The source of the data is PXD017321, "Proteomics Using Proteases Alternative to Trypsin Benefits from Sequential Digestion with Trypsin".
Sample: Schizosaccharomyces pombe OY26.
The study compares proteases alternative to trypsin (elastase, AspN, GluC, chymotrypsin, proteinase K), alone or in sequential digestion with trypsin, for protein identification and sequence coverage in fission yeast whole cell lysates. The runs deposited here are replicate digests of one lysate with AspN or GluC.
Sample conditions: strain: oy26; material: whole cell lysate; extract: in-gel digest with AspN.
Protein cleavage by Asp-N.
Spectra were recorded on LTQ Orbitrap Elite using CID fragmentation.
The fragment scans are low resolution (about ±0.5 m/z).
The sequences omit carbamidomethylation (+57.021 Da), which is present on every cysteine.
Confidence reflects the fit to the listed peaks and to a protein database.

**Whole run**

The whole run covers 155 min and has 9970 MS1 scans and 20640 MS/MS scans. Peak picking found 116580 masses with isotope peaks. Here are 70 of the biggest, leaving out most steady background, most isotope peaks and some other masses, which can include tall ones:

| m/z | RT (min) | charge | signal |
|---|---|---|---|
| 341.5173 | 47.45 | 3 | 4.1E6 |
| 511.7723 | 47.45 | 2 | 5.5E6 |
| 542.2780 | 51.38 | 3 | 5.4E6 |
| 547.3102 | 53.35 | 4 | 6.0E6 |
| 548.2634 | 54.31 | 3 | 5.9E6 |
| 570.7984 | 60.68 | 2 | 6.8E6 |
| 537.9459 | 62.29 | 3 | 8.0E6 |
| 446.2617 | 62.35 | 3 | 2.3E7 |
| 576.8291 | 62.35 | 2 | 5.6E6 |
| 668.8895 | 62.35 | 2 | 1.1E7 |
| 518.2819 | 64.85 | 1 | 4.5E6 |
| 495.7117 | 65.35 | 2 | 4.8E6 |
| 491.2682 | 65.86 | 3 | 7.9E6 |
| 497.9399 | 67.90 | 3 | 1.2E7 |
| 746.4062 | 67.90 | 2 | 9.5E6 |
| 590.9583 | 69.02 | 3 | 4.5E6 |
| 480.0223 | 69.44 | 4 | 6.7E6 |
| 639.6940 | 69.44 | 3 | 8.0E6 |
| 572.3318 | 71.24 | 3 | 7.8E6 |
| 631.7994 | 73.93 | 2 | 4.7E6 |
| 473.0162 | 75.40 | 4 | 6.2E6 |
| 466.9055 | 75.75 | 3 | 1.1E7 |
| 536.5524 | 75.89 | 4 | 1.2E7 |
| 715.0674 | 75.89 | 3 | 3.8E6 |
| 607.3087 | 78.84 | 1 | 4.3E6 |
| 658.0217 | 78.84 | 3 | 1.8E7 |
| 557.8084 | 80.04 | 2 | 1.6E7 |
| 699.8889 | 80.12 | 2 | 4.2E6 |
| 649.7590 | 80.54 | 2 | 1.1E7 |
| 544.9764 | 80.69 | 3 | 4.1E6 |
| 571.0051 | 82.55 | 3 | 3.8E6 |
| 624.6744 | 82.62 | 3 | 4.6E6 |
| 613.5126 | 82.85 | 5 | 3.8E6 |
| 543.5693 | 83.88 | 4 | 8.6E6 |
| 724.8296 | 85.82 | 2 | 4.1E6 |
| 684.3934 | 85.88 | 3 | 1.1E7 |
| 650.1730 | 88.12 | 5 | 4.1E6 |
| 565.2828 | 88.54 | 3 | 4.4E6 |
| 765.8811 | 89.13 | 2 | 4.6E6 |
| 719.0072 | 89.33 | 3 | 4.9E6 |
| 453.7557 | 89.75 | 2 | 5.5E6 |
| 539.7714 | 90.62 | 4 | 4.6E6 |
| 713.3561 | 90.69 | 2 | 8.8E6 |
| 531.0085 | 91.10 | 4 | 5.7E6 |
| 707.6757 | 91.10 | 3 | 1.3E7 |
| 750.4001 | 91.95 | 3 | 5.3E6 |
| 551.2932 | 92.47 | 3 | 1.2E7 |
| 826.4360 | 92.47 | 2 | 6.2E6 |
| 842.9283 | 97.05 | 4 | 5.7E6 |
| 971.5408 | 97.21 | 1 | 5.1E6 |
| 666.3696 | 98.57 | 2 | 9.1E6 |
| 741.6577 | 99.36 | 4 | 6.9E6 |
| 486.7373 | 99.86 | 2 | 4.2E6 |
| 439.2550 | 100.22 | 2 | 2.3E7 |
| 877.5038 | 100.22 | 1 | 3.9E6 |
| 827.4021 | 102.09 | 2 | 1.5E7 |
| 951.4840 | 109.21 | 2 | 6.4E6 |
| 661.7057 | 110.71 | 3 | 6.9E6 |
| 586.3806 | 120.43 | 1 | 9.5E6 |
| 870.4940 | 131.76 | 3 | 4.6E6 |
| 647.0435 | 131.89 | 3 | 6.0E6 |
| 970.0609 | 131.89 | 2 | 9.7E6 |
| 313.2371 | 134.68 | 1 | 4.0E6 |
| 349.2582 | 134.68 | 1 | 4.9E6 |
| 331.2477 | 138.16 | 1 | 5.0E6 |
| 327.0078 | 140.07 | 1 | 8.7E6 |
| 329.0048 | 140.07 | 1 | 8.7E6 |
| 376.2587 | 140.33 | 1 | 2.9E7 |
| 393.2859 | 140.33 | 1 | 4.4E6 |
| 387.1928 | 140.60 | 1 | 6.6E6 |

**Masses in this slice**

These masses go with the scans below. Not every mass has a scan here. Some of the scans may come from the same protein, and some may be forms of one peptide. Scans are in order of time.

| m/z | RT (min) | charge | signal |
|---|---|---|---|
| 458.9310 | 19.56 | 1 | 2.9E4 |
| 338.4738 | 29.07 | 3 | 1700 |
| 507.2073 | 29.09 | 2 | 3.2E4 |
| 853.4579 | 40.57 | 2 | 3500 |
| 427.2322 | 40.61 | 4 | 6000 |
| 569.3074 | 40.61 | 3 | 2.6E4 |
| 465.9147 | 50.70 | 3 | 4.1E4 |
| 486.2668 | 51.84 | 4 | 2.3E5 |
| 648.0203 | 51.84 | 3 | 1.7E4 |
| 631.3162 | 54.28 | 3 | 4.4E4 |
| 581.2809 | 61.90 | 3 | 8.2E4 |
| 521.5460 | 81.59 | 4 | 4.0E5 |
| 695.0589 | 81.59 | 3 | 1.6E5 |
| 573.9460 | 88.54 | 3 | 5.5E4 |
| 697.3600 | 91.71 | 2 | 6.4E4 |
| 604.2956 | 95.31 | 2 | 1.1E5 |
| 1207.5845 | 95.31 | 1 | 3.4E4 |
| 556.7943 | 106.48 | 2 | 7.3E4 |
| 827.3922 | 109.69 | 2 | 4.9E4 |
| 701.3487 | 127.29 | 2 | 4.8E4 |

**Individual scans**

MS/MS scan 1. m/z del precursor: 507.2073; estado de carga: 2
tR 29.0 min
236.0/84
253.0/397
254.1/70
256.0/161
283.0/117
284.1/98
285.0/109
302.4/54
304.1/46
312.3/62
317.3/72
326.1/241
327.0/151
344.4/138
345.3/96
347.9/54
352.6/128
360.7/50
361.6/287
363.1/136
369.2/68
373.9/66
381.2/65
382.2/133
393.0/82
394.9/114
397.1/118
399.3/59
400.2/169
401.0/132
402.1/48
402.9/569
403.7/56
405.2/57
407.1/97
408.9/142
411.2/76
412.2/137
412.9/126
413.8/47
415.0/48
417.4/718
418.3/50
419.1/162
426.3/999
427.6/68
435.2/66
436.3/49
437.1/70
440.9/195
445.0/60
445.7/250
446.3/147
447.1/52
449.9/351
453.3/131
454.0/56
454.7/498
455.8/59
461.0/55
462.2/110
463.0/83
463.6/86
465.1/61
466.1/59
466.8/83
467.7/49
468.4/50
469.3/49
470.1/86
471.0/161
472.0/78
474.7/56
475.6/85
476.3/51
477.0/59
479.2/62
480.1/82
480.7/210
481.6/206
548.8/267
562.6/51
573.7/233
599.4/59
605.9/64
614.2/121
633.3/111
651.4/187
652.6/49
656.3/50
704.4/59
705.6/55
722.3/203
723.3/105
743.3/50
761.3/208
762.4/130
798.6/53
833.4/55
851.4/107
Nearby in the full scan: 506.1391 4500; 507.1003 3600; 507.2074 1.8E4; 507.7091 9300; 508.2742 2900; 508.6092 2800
Identified fragments:
m/z 253.0: b2+
m/z 363.1: y4+
m/z 382.2: b3-H2O+
m/z 400.2: b3+
m/z 426.3: b7++
m/z 449.9: y8++
m/z 454.7: b8++
m/z 614.2: y6+
m/z 633.3: b5-H2O+
m/z 722.3: b6+
m/z 723.3: b6+ isotope
m/z 743.3: y7-H2O+
m/z 761.3: y7+
m/z 762.4: y7+ isotope
m/z 833.4: b7-H2O+
m/z 851.4: b7+
Candidates, best first:
1. DHFNHAEGS 0.99
Source protein: Dolichyl-diphosphooligosaccharide--protein glycosyltransferase subunit wbp1 (wbp1, O59866)

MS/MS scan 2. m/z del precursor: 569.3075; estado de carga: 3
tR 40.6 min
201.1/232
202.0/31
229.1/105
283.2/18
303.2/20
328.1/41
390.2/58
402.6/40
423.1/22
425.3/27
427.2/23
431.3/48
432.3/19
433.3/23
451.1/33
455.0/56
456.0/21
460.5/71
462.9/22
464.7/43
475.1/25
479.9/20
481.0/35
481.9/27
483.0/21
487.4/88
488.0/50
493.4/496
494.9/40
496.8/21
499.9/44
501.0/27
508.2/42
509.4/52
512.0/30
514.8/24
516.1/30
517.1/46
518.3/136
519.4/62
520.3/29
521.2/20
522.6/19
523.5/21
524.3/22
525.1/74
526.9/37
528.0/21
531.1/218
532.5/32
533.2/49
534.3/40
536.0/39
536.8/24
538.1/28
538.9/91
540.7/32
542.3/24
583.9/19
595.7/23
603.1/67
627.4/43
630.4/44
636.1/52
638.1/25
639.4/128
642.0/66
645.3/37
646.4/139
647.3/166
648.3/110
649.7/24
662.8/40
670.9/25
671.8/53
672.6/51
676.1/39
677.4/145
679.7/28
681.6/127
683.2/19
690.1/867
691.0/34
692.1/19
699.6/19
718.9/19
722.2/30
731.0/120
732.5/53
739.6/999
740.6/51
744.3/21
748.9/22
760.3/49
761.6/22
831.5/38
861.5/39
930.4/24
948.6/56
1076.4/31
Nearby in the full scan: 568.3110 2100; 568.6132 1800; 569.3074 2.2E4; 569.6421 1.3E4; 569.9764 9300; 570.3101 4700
Identified fragments:
m/z 201.1: a2+
m/z 229.1: b2+
m/z 303.2: y2+
m/z 328.1: b3+
m/z 390.2: y3+
m/z 487.4: y13-H2O+++
m/z 493.4: y13+++
m/z 518.3: y4+
m/z 519.4: y4+ isotope
m/z 531.1: y14+++
m/z 538.9: y9++
m/z 630.4: b6+
m/z 646.4: y11++
m/z 647.3: y5+
m/z 690.1: y12++
m/z 739.6: y13++
m/z 760.3: y6+
m/z 861.5: y7+
Candidates, best first:
1. DIVSSKKSTIEQSQR 0.99
Source protein: Oxysterol-binding protein homolog C354.07c (SPBC354.07c, O43021)

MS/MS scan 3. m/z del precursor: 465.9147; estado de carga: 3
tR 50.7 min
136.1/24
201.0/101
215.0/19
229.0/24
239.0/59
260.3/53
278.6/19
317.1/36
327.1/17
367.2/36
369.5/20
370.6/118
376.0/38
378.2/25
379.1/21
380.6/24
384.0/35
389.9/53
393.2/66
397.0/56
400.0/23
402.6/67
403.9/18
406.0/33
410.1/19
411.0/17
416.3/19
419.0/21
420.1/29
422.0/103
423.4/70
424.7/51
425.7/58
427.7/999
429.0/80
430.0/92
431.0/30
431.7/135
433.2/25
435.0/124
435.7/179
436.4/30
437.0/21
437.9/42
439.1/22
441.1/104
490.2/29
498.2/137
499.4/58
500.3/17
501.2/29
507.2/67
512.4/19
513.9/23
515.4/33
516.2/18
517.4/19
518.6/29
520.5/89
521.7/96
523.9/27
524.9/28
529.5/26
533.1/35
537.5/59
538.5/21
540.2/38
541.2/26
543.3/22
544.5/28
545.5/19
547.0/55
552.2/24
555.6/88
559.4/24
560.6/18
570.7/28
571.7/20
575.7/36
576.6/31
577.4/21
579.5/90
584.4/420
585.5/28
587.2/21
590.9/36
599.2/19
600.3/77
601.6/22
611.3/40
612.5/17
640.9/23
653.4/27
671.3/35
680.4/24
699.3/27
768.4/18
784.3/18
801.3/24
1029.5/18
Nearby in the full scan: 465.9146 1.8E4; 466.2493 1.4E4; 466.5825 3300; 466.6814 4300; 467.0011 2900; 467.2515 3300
Identified fragments:
m/z 136.1: immonium Y
m/z 201.0: a2+
m/z 229.0: b2+
m/z 239.0: y2+
m/z 367.2: y3+
m/z 422.0: y11-H2O+++ or y11-NH3+++
m/z 427.7: y7++ or y11+++
m/z 441.1: b11+++ or b8-H2O++
m/z 498.2: y4+
m/z 499.4: y4+ isotope
m/z 520.5: y9++
m/z 579.5: b10++
m/z 584.4: y10++
m/z 611.3: y5+
m/z 612.5: y5+ isotope
m/z 671.3: b6+
m/z 1029.5: b9+
Candidates, best first:
1. DLKKGENIMKYG 0.99
Source protein: ATP-dependent RNA helicase drs1 (drs1, Q09903)

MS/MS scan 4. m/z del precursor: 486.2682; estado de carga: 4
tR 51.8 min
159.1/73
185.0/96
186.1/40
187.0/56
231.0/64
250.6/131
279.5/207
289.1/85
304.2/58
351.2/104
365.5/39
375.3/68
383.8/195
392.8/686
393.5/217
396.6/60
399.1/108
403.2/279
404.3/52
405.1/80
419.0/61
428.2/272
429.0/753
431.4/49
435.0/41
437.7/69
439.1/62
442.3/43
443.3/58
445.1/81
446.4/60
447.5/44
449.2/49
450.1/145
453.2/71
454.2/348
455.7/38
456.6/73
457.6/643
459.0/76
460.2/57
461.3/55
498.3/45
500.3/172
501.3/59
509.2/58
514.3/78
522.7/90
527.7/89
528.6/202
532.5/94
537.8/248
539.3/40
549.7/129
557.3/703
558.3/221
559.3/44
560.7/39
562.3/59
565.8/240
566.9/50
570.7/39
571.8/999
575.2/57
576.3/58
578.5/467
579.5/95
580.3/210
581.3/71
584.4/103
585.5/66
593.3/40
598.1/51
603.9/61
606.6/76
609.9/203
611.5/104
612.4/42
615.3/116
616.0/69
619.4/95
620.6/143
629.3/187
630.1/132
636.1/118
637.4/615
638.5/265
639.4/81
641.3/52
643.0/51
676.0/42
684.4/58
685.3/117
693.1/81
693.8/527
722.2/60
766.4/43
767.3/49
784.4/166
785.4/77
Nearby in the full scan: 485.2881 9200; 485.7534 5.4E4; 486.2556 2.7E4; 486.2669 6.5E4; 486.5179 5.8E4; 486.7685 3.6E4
Identified fragments:
m/z 231.0: b2+
m/z 392.8: y7++
m/z 403.2: y3+
m/z 404.3: y3+ isotope
m/z 445.1: b8++
m/z 450.1: y8++
m/z 500.3: y4+
m/z 501.3: y4+ isotope
m/z 522.7: b9++
m/z 527.7: y9++
m/z 537.8: y14+++
m/z 557.3: y5+
m/z 558.3: y5+ isotope
m/z 575.2: b5+
m/z 580.3: b10++
m/z 584.4: y10++
m/z 609.9: y16+++
m/z 629.3: b11++
m/z 685.3: y6+
m/z 693.8: b12++
m/z 784.4: y7+
m/z 785.4: y7+ isotope
Candidates, best first:
1. DDTSRSIIRNVKGPVRE 0.99
Source protein: Small ribosomal subunit protein eS28A (rps2801, P0CT79)

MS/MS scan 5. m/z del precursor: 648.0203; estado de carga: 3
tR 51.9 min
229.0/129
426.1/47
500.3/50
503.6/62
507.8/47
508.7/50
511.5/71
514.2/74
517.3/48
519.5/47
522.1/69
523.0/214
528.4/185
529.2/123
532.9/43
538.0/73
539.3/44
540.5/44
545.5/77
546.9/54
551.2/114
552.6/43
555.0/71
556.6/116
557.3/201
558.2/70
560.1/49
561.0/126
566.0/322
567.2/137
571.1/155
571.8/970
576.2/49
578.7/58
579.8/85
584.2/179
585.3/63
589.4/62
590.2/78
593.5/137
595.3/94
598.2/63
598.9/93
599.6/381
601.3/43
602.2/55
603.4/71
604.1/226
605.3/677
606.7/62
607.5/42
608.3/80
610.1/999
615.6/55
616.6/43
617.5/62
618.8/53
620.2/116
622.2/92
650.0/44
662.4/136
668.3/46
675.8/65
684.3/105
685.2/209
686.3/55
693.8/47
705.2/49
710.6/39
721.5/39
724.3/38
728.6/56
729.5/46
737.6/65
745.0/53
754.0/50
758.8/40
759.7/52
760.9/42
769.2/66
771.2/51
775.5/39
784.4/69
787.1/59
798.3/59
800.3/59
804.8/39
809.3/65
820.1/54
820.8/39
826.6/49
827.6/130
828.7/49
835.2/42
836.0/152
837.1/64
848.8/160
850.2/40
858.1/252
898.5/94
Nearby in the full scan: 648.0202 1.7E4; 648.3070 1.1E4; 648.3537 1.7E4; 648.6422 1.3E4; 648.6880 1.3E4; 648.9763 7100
The same neutral mass as scan 4, in a different charge state and at about the same time. Shared peaks include that scan's b9++, b10++, y4+, y5+, y10++ and y16+++.
Identified fragments:
m/z 500.3: y4+
m/z 523.0: b9++
m/z 557.3: y5+
m/z 571.8: y15+++
m/z 579.8: b10++
m/z 584.2: y10++
m/z 610.1: y16+++
m/z 662.4: b6+
m/z 684.3: y12++ or b12-H2O++
m/z 898.5: y8+
Candidates, best first:
1. DDTSRSIIRNVKGPVRE 0.99
Source protein: Small ribosomal subunit protein eS28A (rps2801, P0CT79)

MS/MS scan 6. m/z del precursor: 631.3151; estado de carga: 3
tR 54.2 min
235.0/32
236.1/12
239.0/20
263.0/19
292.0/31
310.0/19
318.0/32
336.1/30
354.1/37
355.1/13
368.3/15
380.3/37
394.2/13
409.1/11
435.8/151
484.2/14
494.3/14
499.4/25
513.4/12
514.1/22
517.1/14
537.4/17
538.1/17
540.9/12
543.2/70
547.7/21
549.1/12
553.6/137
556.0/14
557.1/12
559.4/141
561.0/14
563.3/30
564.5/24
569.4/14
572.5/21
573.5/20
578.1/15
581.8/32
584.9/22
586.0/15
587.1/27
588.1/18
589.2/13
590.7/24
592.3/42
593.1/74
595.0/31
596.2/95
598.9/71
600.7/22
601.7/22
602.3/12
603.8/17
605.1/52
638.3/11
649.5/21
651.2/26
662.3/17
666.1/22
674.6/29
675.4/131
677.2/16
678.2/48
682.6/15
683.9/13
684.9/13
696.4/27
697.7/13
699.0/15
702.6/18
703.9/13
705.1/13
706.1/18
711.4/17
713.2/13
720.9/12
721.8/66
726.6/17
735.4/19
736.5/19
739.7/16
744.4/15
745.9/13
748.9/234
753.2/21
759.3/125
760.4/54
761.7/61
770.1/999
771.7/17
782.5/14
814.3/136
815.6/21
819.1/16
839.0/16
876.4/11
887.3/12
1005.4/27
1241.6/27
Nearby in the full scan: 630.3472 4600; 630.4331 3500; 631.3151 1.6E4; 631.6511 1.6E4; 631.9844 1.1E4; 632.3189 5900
Identified fragments:
m/z 336.1: b3-H2O+
m/z 354.1: b3+
m/z 355.1: b3+ isotope
m/z 380.3: y6++
m/z 553.6: y15-H2O+++
m/z 559.4: y15+++
m/z 563.3: y4+
m/z 651.2: b6+
m/z 759.3: y6+
m/z 760.4: y6+ isotope
m/z 770.1: y14++
m/z 1005.4: b10+
m/z 1241.6: y11+
Candidates, best first:
1. DTHPSLPAGEQPVKRME 0.99
Source protein: Oxysterol-binding protein homolog C354.07c (SPBC354.07c, O43021)

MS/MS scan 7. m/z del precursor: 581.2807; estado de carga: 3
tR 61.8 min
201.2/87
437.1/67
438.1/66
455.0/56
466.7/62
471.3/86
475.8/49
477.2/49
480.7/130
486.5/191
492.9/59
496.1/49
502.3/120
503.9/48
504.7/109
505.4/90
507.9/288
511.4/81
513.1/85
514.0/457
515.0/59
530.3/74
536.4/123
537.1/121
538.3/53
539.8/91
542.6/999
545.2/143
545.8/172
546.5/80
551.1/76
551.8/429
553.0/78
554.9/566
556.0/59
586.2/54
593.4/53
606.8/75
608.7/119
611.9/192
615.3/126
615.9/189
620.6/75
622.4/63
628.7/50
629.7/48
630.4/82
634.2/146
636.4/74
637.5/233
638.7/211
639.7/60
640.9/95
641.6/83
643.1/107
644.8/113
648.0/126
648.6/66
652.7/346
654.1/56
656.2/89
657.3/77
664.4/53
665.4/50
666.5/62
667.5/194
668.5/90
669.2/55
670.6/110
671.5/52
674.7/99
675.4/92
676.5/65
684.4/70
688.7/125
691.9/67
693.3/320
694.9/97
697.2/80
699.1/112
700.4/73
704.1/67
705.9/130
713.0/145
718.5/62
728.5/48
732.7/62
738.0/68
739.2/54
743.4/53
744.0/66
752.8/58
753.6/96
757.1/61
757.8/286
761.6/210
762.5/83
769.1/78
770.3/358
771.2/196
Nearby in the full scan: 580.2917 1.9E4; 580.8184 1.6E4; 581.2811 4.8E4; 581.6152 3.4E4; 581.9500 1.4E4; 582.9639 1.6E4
Identified fragments: -
Candidates, best first: not identified

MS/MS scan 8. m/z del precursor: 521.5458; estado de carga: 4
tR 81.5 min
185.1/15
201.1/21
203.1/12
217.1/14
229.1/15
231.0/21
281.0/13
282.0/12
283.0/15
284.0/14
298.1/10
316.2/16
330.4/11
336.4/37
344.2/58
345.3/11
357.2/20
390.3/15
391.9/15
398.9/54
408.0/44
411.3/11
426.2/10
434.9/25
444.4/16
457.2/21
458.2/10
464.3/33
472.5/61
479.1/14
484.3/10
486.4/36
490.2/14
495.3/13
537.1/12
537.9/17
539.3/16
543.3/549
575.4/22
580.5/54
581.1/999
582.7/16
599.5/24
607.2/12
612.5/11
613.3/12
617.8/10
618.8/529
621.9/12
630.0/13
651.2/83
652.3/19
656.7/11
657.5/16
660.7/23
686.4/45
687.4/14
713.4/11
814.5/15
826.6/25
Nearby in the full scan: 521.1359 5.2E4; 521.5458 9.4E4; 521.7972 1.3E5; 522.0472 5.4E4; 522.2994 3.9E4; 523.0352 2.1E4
Identified fragments:
m/z 231.0: b2+
m/z 336.4: y5++
m/z 344.2: b3+
m/z 457.2: b4+
m/z 472.5: y11+++
m/z 543.3: y8++
m/z 581.1: y14+++
m/z 618.8: y15+++
Candidates, best first:
1. DDILVLLESEREARRLR 0.99
Source protein: Small ribosomal subunit protein eS28A (rps2801, P0CT79)

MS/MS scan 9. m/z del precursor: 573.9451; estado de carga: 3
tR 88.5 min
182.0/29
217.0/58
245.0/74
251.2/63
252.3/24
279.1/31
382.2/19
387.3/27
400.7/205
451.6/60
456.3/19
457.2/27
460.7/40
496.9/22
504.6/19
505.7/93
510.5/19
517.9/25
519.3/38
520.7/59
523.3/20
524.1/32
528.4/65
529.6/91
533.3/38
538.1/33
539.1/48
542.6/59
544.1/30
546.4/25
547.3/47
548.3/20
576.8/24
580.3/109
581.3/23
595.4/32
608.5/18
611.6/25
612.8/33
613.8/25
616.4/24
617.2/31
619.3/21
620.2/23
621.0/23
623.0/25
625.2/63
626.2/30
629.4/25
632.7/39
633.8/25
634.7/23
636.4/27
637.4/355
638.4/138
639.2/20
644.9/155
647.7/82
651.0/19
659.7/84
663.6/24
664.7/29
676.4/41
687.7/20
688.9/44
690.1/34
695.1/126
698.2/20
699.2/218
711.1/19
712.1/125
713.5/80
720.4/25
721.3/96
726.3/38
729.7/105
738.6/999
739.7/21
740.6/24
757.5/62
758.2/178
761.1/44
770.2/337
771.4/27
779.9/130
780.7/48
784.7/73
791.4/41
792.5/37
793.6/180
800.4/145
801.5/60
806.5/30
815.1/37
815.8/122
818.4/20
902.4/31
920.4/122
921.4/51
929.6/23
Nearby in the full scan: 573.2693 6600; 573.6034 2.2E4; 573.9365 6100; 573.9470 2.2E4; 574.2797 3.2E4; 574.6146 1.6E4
Identified fragments:
m/z 182.0: y1+
m/z 245.0: b2+
m/z 400.7: y6++
m/z 580.3: y4+
m/z 581.3: y4+ isotope
m/z 619.3: y5-H2O+
m/z 637.4: y5+
m/z 638.4: y5+ isotope
m/z 659.7: y10++
m/z 695.1: y11++
m/z 738.6: y12++
m/z 770.2: b13++
m/z 791.4: b7+
m/z 800.4: y6+
m/z 801.5: y6+ isotope
m/z 920.4: b8+
m/z 921.4: b8+ isotope
Candidates, best first:
1. DESAKLFEYGERLY 0.99
Source protein: Dolichyl-diphosphooligosaccharide--protein glycosyltransferase subunit wbp1 (wbp1, O59866)

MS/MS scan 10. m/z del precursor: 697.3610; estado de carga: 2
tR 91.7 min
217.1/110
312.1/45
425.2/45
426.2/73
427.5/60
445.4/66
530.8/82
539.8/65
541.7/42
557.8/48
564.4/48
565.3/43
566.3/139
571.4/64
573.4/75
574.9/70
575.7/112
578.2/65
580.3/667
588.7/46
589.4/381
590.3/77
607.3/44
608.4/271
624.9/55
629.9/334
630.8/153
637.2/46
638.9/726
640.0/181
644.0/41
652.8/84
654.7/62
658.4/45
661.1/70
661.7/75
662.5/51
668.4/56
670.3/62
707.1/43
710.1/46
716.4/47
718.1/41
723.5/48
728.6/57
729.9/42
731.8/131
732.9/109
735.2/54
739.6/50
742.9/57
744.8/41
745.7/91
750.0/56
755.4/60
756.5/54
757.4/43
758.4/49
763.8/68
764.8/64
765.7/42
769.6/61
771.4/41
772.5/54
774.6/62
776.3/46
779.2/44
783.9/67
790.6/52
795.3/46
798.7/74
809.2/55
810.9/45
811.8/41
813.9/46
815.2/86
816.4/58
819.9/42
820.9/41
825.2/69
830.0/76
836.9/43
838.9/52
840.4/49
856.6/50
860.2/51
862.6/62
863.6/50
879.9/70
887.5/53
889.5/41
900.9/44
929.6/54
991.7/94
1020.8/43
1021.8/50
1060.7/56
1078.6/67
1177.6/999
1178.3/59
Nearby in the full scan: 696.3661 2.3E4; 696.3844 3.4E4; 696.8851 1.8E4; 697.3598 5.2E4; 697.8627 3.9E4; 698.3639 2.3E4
Identified fragments:
m/z 217.1: y2+
m/z 578.2: b5+
m/z 580.3: b10-H2O++
m/z 589.4: b10++
m/z 629.9: b11-H2O++
m/z 638.9: b11++
m/z 887.5: y8+
m/z 991.7: b8+
m/z 1078.6: b9+
m/z 1177.6: b10+
Candidates, best first:
1. DMFLAERQSVVV 0.99
Source protein: Dolichyl-diphosphooligosaccharide--protein glycosyltransferase subunit wbp1 (wbp1, O59866)

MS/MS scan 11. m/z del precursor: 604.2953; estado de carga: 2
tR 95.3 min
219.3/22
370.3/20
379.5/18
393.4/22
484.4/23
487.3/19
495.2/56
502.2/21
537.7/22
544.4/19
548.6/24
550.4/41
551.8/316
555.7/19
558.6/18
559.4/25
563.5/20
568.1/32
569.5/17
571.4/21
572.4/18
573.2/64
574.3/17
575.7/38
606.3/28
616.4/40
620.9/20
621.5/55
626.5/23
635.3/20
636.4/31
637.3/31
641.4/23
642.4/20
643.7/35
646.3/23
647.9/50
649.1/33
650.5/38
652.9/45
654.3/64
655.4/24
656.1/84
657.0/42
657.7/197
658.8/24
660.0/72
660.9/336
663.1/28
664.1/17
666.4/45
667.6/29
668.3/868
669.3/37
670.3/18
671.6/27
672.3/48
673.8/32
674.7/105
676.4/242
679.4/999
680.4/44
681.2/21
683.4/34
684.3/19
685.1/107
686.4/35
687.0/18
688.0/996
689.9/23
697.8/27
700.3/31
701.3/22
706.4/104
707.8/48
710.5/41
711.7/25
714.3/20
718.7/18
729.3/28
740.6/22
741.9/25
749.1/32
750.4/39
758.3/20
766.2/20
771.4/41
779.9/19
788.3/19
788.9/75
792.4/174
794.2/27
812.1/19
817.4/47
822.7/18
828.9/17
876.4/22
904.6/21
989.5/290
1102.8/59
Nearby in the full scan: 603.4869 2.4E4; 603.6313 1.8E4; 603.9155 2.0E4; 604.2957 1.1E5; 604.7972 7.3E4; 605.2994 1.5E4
Identified fragments:
m/z 219.3: y2+
m/z 495.2: y4+
m/z 502.2: b5+
m/z 616.4: b6+
m/z 706.4: y6+
m/z 817.4: y7-H2O+
m/z 876.4: b8+
m/z 989.5: b9+
Candidates, best first:
1. DGISENPYIIS 0.99
Source protein: Dolichyl-diphosphooligosaccharide--protein glycosyltransferase subunit wbp1 (wbp1, O59866)

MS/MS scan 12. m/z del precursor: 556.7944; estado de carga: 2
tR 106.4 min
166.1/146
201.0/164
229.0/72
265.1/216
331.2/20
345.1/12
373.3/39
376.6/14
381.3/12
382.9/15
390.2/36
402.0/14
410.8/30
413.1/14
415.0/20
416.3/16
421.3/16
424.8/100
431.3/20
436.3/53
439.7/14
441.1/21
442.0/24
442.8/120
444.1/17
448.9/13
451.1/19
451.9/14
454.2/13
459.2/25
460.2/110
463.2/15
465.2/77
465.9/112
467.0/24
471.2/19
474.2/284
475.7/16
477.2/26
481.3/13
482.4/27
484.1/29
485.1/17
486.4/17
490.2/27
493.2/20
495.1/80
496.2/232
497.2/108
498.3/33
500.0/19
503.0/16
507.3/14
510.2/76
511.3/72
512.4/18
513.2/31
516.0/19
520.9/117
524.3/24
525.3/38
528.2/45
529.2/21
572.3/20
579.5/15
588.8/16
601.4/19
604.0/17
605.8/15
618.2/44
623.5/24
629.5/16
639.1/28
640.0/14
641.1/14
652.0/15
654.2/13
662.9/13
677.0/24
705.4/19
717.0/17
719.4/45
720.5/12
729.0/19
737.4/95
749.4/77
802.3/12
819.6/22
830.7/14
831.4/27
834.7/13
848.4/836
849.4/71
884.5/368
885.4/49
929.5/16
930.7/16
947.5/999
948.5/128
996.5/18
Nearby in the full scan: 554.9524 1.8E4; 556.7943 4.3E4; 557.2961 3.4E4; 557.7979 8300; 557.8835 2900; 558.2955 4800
Identified fragments:
m/z 166.1: y1+
m/z 201.0: a2+
m/z 229.0: b2+
m/z 265.1: y2+
m/z 424.8: b7++
m/z 442.8: y7++
m/z 474.2: b8++
m/z 490.2: b4+
m/z 495.1: y4+
m/z 618.2: b5+
m/z 623.5: y5+
m/z 719.4: y6-H2O+
m/z 720.5: y6-H2O+ isotope
m/z 737.4: y6+
m/z 749.4: b6+
m/z 831.4: b7-NH3+
m/z 848.4: b7+
m/z 849.4: b7+ isotope
m/z 884.5: y7+
m/z 885.4: y7+ isotope
m/z 947.5: b8+
m/z 948.5: b8+ isotope
Candidates, best first:
1. DIFNKMVVF 0.99
Source protein: Uncharacterized hydrolase C215.10 (SPBC215.10, O94314)

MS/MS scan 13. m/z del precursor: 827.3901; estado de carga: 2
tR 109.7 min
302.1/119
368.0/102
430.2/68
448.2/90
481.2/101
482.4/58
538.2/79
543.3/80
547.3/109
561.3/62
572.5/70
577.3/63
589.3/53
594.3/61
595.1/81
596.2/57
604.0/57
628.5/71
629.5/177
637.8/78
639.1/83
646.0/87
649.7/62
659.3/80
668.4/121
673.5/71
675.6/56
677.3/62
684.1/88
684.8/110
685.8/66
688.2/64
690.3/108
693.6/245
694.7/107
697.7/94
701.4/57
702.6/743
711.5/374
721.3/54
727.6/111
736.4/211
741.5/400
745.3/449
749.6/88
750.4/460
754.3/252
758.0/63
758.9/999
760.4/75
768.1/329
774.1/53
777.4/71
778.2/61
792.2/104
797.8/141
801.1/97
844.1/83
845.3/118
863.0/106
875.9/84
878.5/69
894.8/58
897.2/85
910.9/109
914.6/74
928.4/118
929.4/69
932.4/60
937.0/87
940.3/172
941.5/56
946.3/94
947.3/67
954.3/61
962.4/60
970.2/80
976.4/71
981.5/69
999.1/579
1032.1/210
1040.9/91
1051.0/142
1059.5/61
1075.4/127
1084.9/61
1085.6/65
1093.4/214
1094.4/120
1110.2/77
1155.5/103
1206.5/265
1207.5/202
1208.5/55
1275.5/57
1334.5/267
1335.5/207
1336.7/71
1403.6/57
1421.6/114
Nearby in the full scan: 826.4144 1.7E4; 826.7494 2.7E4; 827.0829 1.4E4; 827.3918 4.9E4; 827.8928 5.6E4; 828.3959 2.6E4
Identified fragments:
m/z 302.1: y3-H2O+
m/z 368.0: b3+
m/z 430.2: y4-H2O+
m/z 448.2: y4+
m/z 481.2: b4+
m/z 538.2: b5+
m/z 543.3: y5-H2O+
m/z 561.3: y5+
m/z 577.3: b6-H2O+
m/z 595.1: b6+
m/z 690.3: y6-H2O+
m/z 711.5: b13++
m/z 768.1: b14++
m/z 845.3: b8+
m/z 878.5: y8-H2O+
m/z 928.4: b9-H2O+
m/z 929.4: b9-H2O+ isotope
m/z 946.3: b9+
m/z 947.3: b9+ isotope
m/z 1059.5: y9+
m/z 1075.4: b10-H2O+
m/z 1093.4: b10+
m/z 1094.4: b10+ isotope
m/z 1155.5: y11-H2O+
m/z 1206.5: b11+
m/z 1207.5: b11+ isotope
m/z 1334.5: b12+
m/z 1335.5: b12+ isotope
m/z 1403.6: b13-H2O+
m/z 1421.6: b13+
Candidates, best first:
1. DHDIGGYSTFLQSLT 0.99
Source protein: Dolichyl-diphosphooligosaccharide--protein glycosyltransferase subunit wbp1 (wbp1, O59866)

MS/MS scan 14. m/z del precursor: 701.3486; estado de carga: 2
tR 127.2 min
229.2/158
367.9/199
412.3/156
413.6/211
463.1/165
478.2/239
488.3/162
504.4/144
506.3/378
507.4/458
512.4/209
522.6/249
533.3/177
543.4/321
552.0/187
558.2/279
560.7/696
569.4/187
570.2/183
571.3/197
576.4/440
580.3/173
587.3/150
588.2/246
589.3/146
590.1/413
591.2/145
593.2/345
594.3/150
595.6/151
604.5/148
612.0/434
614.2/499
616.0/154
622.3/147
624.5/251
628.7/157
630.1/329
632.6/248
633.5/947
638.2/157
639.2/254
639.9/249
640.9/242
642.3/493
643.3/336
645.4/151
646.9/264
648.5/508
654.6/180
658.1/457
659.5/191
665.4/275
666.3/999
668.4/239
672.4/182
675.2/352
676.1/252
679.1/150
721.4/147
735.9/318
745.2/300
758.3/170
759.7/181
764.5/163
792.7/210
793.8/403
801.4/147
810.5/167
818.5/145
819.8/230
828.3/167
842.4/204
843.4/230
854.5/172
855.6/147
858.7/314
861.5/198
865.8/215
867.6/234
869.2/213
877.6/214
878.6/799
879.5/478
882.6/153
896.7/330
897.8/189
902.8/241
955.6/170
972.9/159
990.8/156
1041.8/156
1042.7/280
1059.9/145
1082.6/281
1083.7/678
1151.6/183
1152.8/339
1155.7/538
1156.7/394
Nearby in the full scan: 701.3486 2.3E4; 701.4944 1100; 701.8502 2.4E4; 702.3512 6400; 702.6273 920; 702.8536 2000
Relative to scan 13, the neutral mass is about 252.08 Da lighter. Moved by the same mass: scan 13's b4+ to 229.2 (b2+ here), b8+ to 593.2 (b6+ here), b12+ to 1082.6 (b10+ here).
Identified fragments:
m/z 229.2: b2+
m/z 488.3: b5-H2O+
m/z 506.3: b5+
m/z 593.2: b6+
m/z 594.3: b6+ isotope
m/z 896.7: y8+
m/z 897.8: y8+ isotope
m/z 1082.6: b10+
m/z 1151.6: b11-H2O+
Candidates, best first:
1. DIGGYSTFLQSLT 0.50
2. GYGPMHSRRNRA 0.10
Source protein: Dolichyl-diphosphooligosaccharide--protein glycosyltransferase subunit wbp1 (wbp1, O59866), if the peptide is right

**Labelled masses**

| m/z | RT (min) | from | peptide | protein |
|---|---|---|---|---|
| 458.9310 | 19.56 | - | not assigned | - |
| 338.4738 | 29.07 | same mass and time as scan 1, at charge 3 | DHFNHAEGS | wbp1 |
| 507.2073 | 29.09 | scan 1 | DHFNHAEGS | wbp1 |
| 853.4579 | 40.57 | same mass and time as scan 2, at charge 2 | DIVSSKKSTIEQSQR | SPBC354.07c |
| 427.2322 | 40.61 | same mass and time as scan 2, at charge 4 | DIVSSKKSTIEQSQR | SPBC354.07c |
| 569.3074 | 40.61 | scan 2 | DIVSSKKSTIEQSQR | SPBC354.07c |
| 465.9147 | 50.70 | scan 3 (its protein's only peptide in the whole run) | DLKKGENIMKYG | drs1 (rests on one peptide) |
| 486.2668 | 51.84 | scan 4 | DDTSRSIIRNVKGPVRE | rps2801 |
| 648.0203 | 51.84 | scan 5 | DDTSRSIIRNVKGPVRE | rps2801 |
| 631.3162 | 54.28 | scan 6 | DTHPSLPAGEQPVKRME | SPBC354.07c |
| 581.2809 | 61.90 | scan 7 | not assigned | - |
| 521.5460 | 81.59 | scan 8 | DDILVLLESEREARRLR | rps2801 |
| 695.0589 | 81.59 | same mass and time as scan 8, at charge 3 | DDILVLLESEREARRLR | rps2801 |
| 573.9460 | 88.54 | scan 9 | DESAKLFEYGERLY | wbp1 |
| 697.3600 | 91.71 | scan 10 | DMFLAERQSVVV | wbp1 |
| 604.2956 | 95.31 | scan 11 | DGISENPYIIS | wbp1 |
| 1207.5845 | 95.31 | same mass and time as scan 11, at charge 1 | DGISENPYIIS | wbp1 |
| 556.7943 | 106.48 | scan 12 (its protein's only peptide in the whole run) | DIFNKMVVF | SPBC215.10 (rests on one peptide) |
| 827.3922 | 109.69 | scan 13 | DHDIGGYSTFLQSLT | wbp1 |
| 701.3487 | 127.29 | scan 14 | DIGGYSTFLQSLT (uncertain) | wbp1, if the peptide is right |

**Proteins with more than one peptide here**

- Scans 1, 9, 10, 11 and 13: 5 peptides of Dolichyl-diphosphooligosaccharide--protein glycosyltransferase subunit wbp1 (wbp1, O59866). These scans cover residues 29-43, 56-69, 121-141 and 148-158 of its 437 residues. Scan 14 may belong here too.
- Scans 2 and 6: 2 peptides of Oxysterol-binding protein homolog C354.07c (SPBC354.07c, O43021). These scans cover residues 318-332 and 381-397 of its 397 residues.
- Scans 4, 5 and 8: 2 peptides of Small ribosomal subunit protein eS28A (rps2801, P0CT79). These scans cover residues 35-68 of its 68 residues.